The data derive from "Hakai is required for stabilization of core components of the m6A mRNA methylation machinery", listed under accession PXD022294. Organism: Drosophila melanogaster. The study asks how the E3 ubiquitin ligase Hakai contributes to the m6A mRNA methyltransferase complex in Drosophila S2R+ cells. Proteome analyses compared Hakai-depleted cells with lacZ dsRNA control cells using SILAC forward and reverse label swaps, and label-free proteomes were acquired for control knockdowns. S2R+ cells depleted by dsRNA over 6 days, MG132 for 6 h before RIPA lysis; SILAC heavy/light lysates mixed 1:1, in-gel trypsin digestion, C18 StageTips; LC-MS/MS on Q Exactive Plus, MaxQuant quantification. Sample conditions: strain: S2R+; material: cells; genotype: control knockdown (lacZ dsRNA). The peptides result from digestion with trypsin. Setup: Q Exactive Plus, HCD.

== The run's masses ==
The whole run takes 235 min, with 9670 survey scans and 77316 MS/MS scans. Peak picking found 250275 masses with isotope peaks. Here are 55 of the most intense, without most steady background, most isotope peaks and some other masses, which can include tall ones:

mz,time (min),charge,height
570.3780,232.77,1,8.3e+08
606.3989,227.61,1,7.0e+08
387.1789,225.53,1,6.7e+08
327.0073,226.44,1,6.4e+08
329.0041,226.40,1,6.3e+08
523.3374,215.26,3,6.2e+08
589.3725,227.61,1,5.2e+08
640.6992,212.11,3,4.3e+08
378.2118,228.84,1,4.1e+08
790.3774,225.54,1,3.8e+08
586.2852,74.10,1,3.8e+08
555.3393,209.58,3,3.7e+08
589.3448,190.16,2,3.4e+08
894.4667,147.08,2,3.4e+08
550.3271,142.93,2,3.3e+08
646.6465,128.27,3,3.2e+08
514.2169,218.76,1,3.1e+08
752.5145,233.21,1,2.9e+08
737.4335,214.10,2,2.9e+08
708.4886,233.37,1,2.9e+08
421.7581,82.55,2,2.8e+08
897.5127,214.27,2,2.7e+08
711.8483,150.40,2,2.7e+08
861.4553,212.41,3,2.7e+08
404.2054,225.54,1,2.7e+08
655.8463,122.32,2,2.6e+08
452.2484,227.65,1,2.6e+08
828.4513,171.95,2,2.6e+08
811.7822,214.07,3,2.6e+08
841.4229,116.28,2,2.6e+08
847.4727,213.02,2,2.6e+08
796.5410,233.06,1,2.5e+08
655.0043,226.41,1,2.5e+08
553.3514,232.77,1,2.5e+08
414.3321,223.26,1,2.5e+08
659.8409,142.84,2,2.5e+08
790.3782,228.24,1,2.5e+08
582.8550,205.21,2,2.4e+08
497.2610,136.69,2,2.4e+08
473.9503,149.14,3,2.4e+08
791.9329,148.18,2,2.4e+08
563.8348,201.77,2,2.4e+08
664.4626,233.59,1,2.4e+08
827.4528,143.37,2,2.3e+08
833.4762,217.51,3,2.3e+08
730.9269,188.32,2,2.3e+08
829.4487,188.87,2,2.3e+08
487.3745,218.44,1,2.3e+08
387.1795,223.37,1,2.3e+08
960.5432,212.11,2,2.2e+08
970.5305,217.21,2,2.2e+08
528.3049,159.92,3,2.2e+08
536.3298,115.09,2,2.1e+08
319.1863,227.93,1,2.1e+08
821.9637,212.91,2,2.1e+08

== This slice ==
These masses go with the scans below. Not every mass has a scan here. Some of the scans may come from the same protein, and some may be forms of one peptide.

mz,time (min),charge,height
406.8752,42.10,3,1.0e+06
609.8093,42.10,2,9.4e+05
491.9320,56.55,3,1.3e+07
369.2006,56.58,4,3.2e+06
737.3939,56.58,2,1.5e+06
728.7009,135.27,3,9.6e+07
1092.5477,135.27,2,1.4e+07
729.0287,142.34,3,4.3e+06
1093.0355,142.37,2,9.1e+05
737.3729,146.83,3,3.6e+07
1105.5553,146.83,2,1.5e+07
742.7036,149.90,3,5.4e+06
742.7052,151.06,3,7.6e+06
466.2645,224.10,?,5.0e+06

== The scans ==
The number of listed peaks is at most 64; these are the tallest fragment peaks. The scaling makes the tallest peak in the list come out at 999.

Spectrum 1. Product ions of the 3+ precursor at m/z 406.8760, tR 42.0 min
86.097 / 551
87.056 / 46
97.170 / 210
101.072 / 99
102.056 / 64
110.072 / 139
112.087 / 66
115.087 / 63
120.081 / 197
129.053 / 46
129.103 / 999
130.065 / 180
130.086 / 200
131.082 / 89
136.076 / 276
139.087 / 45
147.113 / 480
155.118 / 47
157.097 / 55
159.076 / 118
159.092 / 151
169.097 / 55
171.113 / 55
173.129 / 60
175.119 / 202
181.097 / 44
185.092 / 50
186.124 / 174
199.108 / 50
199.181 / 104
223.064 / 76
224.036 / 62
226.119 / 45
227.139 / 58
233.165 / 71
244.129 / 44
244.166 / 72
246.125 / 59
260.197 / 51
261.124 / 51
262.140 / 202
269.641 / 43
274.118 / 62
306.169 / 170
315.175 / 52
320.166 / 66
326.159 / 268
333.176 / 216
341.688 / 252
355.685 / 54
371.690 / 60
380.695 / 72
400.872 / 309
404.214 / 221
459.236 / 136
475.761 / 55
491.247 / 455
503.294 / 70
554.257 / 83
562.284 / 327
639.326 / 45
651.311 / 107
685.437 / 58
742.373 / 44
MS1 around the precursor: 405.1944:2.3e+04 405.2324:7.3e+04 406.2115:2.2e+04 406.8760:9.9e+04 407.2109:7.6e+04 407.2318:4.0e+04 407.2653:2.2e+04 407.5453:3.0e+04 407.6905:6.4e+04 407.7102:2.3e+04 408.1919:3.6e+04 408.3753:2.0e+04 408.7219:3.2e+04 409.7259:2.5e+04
What it could be:
* GKWSPTASAADK (confident)
Peak annotations:
ion	m/z
y1	147.113
y2	262.140
y3	333.176
y4	404.214
y5	491.247
y5(2+)	246.125
y6	562.284
y8(2+)	380.695
b2	186.124
b4	459.236
y1-18	129.103
y1-17	130.086
y2-18	244.129
y8-18	742.373
y8-18(2+)	371.690
b2-17	169.097
b5-18(2+)	269.641
b6-18	639.326
b6-18(2+)	320.166
b7-18(2+)	355.685
precursor-18(3+)	400.872
Imm-W	159.092

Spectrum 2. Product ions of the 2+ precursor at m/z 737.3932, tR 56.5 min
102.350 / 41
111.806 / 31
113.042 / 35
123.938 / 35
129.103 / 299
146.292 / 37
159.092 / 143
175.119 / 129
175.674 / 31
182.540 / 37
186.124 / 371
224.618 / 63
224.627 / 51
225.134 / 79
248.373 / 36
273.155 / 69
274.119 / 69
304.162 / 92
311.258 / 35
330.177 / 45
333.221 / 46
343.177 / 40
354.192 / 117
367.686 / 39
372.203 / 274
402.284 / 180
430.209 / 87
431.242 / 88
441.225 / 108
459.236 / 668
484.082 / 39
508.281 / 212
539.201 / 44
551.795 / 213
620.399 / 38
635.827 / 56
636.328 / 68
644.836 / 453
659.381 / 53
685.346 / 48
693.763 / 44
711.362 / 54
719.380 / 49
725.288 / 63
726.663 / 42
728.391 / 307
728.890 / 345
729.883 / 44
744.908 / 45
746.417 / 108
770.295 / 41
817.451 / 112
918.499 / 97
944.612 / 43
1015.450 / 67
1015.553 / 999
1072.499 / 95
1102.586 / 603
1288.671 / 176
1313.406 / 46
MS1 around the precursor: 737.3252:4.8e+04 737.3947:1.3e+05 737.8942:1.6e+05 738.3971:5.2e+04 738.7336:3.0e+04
Relative to scan 1, this peptide measures about 255.17 Da heavier. Recurring here: that scan's b2 and b4. Moved by the same mass, divided by the ion's charge: scan 1's y1 to 402.284 (y3 here), y4 to 659.381 (y6 here), y5 to 746.417 (y7 here), y6 to 817.451 (y8 here), y8(2+) to 508.281 (y10(2+) here).
What it could be:
* GKWSPTASAADKVR (confident)
Peak annotations:
ion	m/z
y1	175.119
y3	402.284
y6	659.381
y7	746.417
y8	817.451
y9	918.499
y10	1015.553
y10(2+)	508.281
y11	1102.586
y11(2+)	551.795
y12	1288.671
y12(2+)	644.836
b2	186.124
b3	372.203
b4	459.236
b11	1072.499
y12-18(2+)	635.827
y12-17(2+)	636.328
b3-18	354.192
b4-18	441.225
a4	431.242
precursor-18(2+)	728.391
int. WS	274.119
Imm-W	159.092
precursor-18(2+) M+1	728.890

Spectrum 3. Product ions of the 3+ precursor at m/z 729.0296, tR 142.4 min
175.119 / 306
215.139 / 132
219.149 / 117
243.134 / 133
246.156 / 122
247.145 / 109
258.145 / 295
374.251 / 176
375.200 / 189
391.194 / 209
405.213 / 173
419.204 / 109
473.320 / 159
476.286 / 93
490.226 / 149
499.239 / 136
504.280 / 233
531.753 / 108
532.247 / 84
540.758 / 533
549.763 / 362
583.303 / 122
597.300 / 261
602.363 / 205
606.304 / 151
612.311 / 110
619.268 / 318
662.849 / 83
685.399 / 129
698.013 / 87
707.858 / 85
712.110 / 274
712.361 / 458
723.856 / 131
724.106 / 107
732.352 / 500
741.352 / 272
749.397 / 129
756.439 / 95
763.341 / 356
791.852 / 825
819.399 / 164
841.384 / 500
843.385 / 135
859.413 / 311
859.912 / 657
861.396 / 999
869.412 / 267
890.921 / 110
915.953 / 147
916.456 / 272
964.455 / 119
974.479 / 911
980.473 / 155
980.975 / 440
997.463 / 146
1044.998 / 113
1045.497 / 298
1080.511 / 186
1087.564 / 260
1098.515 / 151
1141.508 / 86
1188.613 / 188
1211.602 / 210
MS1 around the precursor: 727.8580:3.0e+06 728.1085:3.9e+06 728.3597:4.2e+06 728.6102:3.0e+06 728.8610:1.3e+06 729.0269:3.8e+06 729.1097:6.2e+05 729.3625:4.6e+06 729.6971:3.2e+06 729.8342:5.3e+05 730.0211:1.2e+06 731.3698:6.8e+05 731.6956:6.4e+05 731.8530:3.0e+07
What it could be:
* EGRPTAEQQTLIELEDQ[Deamidated]AR (confident)
Peak annotations:
ion	m/z
y1	175.119
y2	246.156
y3	375.200
y4	490.226
y5	619.268
y6	732.352
y7	861.396
y8	974.479
y9	1087.564
y10	1188.613
b6	612.311
b7	741.352
b8	869.412
b9	997.463
b9(2+)	499.239
b10	1098.515
b10(2+)	549.763
b11	1211.602
b11(2+)	606.304
b12(2+)	662.849
y7-18	843.385
b10-18	1080.511
b10-18(2+)	540.758
b11-18(2+)	597.300
int. TL	215.139
int. IE	243.134

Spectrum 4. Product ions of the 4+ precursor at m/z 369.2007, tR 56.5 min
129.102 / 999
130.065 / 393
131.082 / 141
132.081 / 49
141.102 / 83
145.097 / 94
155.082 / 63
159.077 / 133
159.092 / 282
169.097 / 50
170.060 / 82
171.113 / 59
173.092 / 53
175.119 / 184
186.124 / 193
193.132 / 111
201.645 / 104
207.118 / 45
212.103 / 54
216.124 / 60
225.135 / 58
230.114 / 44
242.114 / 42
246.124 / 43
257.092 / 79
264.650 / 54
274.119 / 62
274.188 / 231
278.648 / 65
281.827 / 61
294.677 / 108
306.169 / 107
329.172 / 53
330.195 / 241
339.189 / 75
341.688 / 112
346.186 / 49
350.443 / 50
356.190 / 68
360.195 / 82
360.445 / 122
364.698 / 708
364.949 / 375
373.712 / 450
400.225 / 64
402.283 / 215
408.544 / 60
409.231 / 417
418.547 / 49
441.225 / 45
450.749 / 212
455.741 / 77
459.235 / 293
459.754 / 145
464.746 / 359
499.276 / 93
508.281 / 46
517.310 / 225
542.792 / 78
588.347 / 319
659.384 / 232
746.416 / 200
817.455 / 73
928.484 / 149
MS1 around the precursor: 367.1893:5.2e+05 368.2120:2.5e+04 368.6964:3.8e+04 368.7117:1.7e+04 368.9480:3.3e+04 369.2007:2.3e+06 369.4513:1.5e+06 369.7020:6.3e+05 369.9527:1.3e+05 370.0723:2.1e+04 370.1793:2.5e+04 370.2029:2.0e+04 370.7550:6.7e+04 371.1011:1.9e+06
The same neutral mass as scan 2, at another charge and at about the same time. The peaks in common include that scan's b2, b4, y1, y3, y6, y7, y8 and y10(2+).
What it could be:
* GKWSPTASAADKVR (confident)
Peak annotations:
ion	m/z
y1	175.119
y2	274.188
y3	402.283
y3(2+)	201.645
y4	517.310
y5	588.347
y5(2+)	294.677
y6	659.384
y6(2+)	330.195
y7	746.416
y7(2+)	373.712
y8	817.455
y8(2+)	409.231
y9(2+)	459.754
y10(2+)	508.281
y10(3+)	339.189
b2	186.124
b4	459.235
b5(2+)	278.648
b6(2+)	329.172
y3-17(2+)	193.132
y8-18(2+)	400.225
y9-18(2+)	450.749
y10-18(2+)	499.276
y11-18(2+)	542.792
b2-17	169.097
b4-18	441.225
precursor-18(4+)	364.698
int. AS-28	131.082
int. TA-28	145.097
int. TA-18	155.082
int. AS	159.077
int. TA	173.092
int. ASA-18	212.103
int. ASA	230.114
int. WS-28	246.124
int. WS	274.119
Imm-W	159.092
precursor-18(4+) M+1	364.949

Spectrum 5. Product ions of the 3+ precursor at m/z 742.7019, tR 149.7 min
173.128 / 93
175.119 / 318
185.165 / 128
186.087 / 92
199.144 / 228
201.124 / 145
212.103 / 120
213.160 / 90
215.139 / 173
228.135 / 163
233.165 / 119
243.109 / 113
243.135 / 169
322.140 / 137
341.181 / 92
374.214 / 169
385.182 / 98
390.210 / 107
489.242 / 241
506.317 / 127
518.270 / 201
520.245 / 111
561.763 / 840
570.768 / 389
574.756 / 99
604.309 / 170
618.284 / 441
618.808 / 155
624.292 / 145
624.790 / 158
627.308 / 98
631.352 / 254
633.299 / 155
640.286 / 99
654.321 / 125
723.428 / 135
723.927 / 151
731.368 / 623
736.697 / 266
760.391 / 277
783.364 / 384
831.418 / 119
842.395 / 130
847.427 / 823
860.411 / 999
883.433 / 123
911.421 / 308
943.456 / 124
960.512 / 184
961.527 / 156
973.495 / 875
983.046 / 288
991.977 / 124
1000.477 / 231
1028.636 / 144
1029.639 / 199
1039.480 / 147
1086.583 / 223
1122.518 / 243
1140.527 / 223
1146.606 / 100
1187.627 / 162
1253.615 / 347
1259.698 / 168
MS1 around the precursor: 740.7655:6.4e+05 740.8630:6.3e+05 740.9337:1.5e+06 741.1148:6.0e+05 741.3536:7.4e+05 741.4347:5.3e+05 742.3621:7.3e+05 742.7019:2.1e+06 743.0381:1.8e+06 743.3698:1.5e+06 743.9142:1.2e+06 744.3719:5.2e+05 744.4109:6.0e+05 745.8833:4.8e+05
What it could be:
* [Acetyl]-EGRPTAEQQTLIELEDQAR (possible)
Peak annotations:
ion	m/z
y1	175.119
y3	374.214
y4	489.242
y5	618.284
y6	731.368
y7	860.411
y8	973.495
y9	1086.583
y10	1187.627
b3	385.182
b6	654.321
b7	783.364
b8	911.421
b9	1039.480
b9(2+)	520.245
b10	1140.527
b10(2+)	570.768
b11	1253.615
b11(2+)	627.308
y7-18	842.395
b10-18	1122.518
b10-18(2+)	561.763
a8	883.433
precursor-18(3+)	736.697
int. TL	215.139
int. IE	243.135

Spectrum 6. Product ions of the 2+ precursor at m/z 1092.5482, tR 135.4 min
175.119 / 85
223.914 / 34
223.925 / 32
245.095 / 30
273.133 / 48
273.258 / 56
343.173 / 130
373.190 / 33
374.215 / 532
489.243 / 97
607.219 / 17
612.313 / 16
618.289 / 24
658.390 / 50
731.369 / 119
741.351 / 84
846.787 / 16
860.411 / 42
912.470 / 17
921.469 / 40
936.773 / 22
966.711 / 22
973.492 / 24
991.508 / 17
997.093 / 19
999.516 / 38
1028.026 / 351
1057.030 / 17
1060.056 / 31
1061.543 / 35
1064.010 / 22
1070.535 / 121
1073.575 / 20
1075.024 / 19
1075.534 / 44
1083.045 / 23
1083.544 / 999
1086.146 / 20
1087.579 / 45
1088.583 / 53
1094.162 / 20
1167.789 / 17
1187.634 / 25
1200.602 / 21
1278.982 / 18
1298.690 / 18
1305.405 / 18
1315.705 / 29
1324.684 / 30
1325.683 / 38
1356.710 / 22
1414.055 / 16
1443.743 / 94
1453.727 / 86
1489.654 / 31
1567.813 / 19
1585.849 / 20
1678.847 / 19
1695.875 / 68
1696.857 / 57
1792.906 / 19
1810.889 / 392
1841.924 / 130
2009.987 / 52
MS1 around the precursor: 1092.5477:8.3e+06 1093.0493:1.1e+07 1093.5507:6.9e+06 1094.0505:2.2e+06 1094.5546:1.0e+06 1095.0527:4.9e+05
Against scan 3, this peptide measures about 0.99 Da lighter. The peaks in common include that scan's b6, b7 and y1. Moved by the same mass: that scan's y3 to 374.215, y4 to 489.243, y5 to 618.289, y6 to 731.369, y7 to 860.411.
What it could be:
* EGRPTAEQQTLIELEDQAR (confident)
Peak annotations:
ion	m/z
y1	175.119
y3	374.215
y4	489.243
y5	618.289
y6	731.369
y7	860.411
y8	973.492
y10	1187.634
y12	1443.743
y16	1841.924
y16(2+)	921.469
y17(2+)	999.516
y18(2+)	1028.026
b3	343.173
b6	612.313
b7	741.351
b12	1324.684
b13	1453.727
b15	1695.875
b16	1810.889
b18	2009.987
y16-18(2+)	912.470
b15-17	1678.847
precursor-18(2+)	1083.544
b12 M+1	1325.683

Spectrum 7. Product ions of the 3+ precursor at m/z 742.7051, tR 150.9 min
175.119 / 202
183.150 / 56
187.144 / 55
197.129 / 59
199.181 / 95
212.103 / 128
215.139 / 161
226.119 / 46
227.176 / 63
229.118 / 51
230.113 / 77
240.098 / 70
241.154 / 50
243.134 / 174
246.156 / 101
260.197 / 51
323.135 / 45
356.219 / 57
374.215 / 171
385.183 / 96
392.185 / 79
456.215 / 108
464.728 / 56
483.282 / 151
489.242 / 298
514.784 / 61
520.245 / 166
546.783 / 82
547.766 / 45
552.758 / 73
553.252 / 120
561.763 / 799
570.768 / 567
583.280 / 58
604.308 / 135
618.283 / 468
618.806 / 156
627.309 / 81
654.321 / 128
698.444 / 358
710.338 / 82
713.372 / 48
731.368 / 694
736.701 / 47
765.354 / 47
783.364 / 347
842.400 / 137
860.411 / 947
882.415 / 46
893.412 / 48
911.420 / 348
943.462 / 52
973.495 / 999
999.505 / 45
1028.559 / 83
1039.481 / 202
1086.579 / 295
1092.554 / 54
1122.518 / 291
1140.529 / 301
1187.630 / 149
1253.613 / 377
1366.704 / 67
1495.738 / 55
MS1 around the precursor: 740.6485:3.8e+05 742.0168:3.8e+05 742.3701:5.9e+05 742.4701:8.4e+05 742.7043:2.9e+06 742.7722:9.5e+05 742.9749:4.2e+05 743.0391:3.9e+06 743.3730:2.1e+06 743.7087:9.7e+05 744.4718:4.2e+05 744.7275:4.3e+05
Against scan 6, the neutral mass is about 42.01 Da heavier. Recurring here: that scan's y1, y3, y4, y5, y6, y7, y8 and y10. Moved by the same mass: scan 6's b3 to 385.183, b6 to 654.321, b7 to 783.364, b12 to 1366.704, b13 to 1495.738.
What it could be:
* [Acetyl]-EGRPTAEQQTLIELEDQAR (possible)
Peak annotations:
ion	m/z
y1	175.119
y2	246.156
y3	374.215
y4	489.242
y5	618.283
y6	731.368
y7	860.411
y8	973.495
y9	1086.579
y10	1187.630
b3	385.183
b5	583.280
b6	654.321
b7	783.364
b7(2+)	392.185
b8	911.420
b8(2+)	456.215
b9	1039.481
b9(2+)	520.245
b10	1140.529
b10(2+)	570.768
b11	1253.613
b11(2+)	627.309
b12	1366.704
b13	1495.738
y7-18	842.400
y12-18(2+)	713.372
b7-18	765.354
b8-18	893.412
b10-18	1122.518
b10-18(2+)	561.763
precursor-18(3+)	736.701
int. TL-28	187.144
int. TL-18	197.129
int. LI-28	199.181
int. QT-18	212.103
int. TL	215.139
int. LI	227.176
int. QT	230.113
int. IE	243.134
int. LIE	356.219

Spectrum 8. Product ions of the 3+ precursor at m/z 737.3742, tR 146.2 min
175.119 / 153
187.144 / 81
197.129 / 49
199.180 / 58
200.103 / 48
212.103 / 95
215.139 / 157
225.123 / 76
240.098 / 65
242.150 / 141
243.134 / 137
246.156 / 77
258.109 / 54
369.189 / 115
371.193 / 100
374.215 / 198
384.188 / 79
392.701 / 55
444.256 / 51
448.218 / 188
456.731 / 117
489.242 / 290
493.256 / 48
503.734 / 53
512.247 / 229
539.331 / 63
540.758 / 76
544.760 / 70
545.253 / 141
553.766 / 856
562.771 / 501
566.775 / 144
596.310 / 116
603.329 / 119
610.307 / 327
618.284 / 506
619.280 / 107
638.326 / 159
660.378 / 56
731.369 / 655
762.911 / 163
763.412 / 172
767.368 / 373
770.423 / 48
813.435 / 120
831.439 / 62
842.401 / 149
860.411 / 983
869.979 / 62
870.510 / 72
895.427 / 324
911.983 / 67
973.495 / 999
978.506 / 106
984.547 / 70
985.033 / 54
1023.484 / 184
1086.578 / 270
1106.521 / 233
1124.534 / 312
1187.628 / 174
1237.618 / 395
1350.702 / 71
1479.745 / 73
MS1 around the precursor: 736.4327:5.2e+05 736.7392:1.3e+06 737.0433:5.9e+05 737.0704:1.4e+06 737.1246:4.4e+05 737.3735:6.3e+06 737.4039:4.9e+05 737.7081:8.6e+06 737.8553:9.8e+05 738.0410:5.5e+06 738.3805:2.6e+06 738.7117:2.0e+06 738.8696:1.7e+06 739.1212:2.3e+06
Against scan 6, this peptide measures about 26.02 Da heavier. Recurring here: that scan's y1, y3, y4, y5, y6, y7, y8 and y10. Moved by the same mass: that scan's b3 to 369.189, b6 to 638.326, b7 to 767.368, b12 to 1350.702, b13 to 1479.745.
What it could be:
* [Delta:H(2)C(2)]-EGRPTAEQQTLIELEDQAR (likely)
Peak annotations:
ion	m/z
y1	175.119
y2	246.156
y3	374.215
y4	489.242
y5	618.284
y6	731.369
y7	860.411
y8	973.495
y9	1086.578
y10	1187.628
b3	369.189
b6	638.326
b7	767.368
b7(2+)	384.188
b8	895.427
b8(2+)	448.218
b9	1023.484
b9(2+)	512.247
b10	1124.534
b10(2+)	562.771
b11	1237.618
b12	1350.702
b13	1479.745
y7-18	842.401
b9-17(2+)	503.734
b10-18	1106.521
b10-18(2+)	553.766
b11-18(2+)	610.307
int. TL-28	187.144
int. TL-18	197.129
int. QA	200.103
int. TL	215.139
int. IE-18	225.123
int. EQ-18	240.098
int. IE	243.134
int. EQ	258.109

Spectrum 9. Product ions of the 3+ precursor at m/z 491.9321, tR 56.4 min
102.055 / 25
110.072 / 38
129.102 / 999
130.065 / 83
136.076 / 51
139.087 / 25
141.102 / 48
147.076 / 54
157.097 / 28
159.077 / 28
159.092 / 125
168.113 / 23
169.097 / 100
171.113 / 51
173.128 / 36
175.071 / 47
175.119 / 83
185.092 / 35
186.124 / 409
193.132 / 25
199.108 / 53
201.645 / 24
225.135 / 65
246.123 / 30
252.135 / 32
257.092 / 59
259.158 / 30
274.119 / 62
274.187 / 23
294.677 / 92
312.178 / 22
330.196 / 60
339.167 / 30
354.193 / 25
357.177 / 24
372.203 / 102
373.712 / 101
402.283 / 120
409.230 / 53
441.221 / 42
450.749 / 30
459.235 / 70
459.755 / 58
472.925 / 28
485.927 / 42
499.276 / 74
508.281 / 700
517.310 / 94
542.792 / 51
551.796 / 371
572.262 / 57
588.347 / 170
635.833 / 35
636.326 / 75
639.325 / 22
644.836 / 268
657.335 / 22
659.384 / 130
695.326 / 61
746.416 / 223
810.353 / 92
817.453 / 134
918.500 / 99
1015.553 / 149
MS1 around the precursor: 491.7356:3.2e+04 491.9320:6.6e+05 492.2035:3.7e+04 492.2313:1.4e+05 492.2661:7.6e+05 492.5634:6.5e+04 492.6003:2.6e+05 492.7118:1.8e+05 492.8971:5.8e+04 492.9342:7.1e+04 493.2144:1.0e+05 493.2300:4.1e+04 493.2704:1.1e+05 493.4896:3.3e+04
The same neutral mass as scan 4, at another charge and at about the same time. Recurring here: scan 4's y6, y6(2+), y7, y7(2+), y8, y8(2+), y9(2+) and y10(2+).
What it could be:
* GKWSPTASAADKVR (confident)
Peak annotations:
ion	m/z
y1	175.119
y2	274.187
y3	402.283
y3(2+)	201.645
y4	517.310
y4(2+)	259.158
y5	588.347
y5(2+)	294.677
y6	659.384
y6(2+)	330.196
y7	746.416
y7(2+)	373.712
y8	817.453
y8(2+)	409.230
y9	918.500
y9(2+)	459.755
y10	1015.553
y10(2+)	508.281
y11(2+)	551.796
y12(2+)	644.836
y13(3+)	472.925
b2	186.124
b3	372.203
b4	459.235
b6	657.335
y3-17(2+)	193.132
y9-18(2+)	450.749
y10-18(2+)	499.276
y11-18(2+)	542.792
y12-18(2+)	635.833
y12-17(2+)	636.326
b2-18	168.113
b2-17	169.097
b3-18	354.193
b4-18	441.221
b6-18	639.325
precursor-18(3+)	485.927
int. SP-28	157.097
int. AS	159.077
int. PT-28	171.113
int. SP	185.092
int. PT	199.108
int. WS-28	246.123
int. WS	274.119
int. SPTA	357.177
Imm-W	159.092

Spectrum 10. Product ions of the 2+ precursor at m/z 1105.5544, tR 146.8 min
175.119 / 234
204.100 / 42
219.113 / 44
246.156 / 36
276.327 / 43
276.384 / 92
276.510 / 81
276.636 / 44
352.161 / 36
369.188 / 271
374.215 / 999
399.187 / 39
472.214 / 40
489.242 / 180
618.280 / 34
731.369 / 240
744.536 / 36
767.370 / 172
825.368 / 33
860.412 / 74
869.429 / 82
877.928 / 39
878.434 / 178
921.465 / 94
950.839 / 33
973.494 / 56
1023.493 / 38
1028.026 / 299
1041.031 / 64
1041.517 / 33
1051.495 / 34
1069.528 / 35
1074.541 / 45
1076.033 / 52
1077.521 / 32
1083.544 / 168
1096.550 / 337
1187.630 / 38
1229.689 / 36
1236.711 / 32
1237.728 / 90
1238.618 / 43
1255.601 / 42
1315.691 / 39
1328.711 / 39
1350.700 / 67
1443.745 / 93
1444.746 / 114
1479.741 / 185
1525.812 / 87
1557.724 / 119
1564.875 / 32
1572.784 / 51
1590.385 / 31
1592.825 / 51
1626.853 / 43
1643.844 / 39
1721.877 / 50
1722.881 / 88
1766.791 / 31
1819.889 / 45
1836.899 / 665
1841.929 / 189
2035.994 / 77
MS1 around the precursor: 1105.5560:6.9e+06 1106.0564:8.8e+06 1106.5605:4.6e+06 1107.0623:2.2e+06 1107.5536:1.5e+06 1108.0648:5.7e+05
Relative to scan 6, the neutral mass is about 26.01 Da heavier. Shared peaks include that scan's y6, y7, y8, y10, y12, y16, y16(2+) and y18(2+). Shifted by that mass: scan 6's b3 to 369.188, b7 to 767.370, b12 to 1350.700, b13 to 1479.741, b15 to 1721.877.
What it could be:
* [Delta:H(2)C(2)]-EGRPTAEQQTLIELEDQAR (likely)
Peak annotations:
ion	m/z
y1	175.119
y2	246.156
y3	374.215
y4	489.242
y5	618.280
y6	731.369
y7	860.412
y8	973.494
y10	1187.630
y11	1315.691
y12	1443.745
y13	1572.784
y16	1841.929
y16(2+)	921.465
y18(2+)	1028.026
b3	369.188
b7	767.370
b9	1023.493
b12	1350.700
b13	1479.741
b14	1592.825
b15	1721.877
b16	1836.899
b18	2035.994
y4-17	472.214
b3-17	352.161
precursor-18(2+)	1096.550
int. PTAE	399.187
y12 M+1	1444.746
b15 M+1	1722.881

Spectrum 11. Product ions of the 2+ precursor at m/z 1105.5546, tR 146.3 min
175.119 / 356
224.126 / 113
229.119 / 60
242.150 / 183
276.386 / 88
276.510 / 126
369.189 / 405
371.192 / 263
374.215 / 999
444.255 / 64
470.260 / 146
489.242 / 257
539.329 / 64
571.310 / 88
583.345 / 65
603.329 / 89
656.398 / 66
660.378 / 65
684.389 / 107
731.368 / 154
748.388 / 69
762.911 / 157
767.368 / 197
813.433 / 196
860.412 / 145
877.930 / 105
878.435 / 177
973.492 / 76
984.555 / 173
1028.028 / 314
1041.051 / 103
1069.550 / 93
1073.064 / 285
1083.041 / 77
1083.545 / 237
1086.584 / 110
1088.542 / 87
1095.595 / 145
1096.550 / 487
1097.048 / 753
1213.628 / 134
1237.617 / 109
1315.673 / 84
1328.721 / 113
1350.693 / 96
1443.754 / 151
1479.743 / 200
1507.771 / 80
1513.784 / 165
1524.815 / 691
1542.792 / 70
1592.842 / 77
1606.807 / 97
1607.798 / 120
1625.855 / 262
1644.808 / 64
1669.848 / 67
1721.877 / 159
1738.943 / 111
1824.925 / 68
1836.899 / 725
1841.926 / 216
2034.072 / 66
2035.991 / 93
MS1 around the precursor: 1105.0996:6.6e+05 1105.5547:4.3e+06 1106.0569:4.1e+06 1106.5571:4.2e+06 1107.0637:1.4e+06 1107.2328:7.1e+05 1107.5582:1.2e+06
Compared with scan 6, the neutral mass is about 26.01 Da heavier. Shared peaks include scan 6's y3, y4, y6, y7, y8, y12, y16 and y18(2+). Shifted by that mass: scan 6's b3 to 369.189, b7 to 767.368, b12 to 1350.693, b13 to 1479.743, b15 to 1721.877.
What it could be:
* [Delta:H(2)C(2)]-EGRPTAEQQTLIELEDQAR (likely)
Peak annotations:
ion	m/z
y1	175.119
y3	374.215
y4	489.242
y6	731.368
y7	860.412
y8	973.492
y9	1086.584
y12	1443.754
y16	1841.926
y18(2+)	1028.028
b3	369.189
b7	767.368
b11	1237.617
b12	1350.693
b13	1479.743
b14	1592.842
b15	1721.877
b16	1836.899
b18	2035.991
y9-17	1069.550
precursor-18(2+)	1096.550
precursor-17(2+)	1097.048

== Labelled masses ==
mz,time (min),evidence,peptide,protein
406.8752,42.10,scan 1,GKWSPTASAADK,Tudor-SN
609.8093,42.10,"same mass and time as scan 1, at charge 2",GKWSPTASAADK,Tudor-SN
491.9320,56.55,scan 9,GKWSPTASAADKVR,Tudor-SN
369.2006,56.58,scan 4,GKWSPTASAADKVR,Tudor-SN
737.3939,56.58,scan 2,GKWSPTASAADKVR,Tudor-SN
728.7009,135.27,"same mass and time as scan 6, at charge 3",EGRPTAEQQTLIELEDQAR,Tudor-SN
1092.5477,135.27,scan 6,EGRPTAEQQTLIELEDQAR,Tudor-SN
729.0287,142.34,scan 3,EGRPTAEQQTLIELEDQ[Deamidated]AR,Tudor-SN
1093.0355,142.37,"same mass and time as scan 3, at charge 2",EGRPTAEQQTLIELEDQ[Deamidated]AR,Tudor-SN
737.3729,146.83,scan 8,[Delta:H(2)C(2)]-EGRPTAEQQTLIELEDQAR (uncertain),"Tudor-SN, if the peptide is right"
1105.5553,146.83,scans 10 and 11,[Delta:H(2)C(2)]-EGRPTAEQQTLIELEDQAR (uncertain),"Tudor-SN, if the peptide is right"
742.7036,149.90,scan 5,[Acetyl]-EGRPTAEQQTLIELEDQAR (uncertain),"Tudor-SN, if the peptide is right"
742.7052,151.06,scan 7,[Acetyl]-EGRPTAEQQTLIELEDQAR (uncertain),"Tudor-SN, if the peptide is right"
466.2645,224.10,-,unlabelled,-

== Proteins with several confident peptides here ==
- Scans 1, 2, 3, 4, 6 and 9: 3 peptides of Staphylococcal nuclease domain-containing protein 1 (Tudor-SN, Q9W0S7). These scans cover residues 140-158 and 163-176 of its 926 residues. Scans 5, 7, 8, 10 and 11 may belong here too.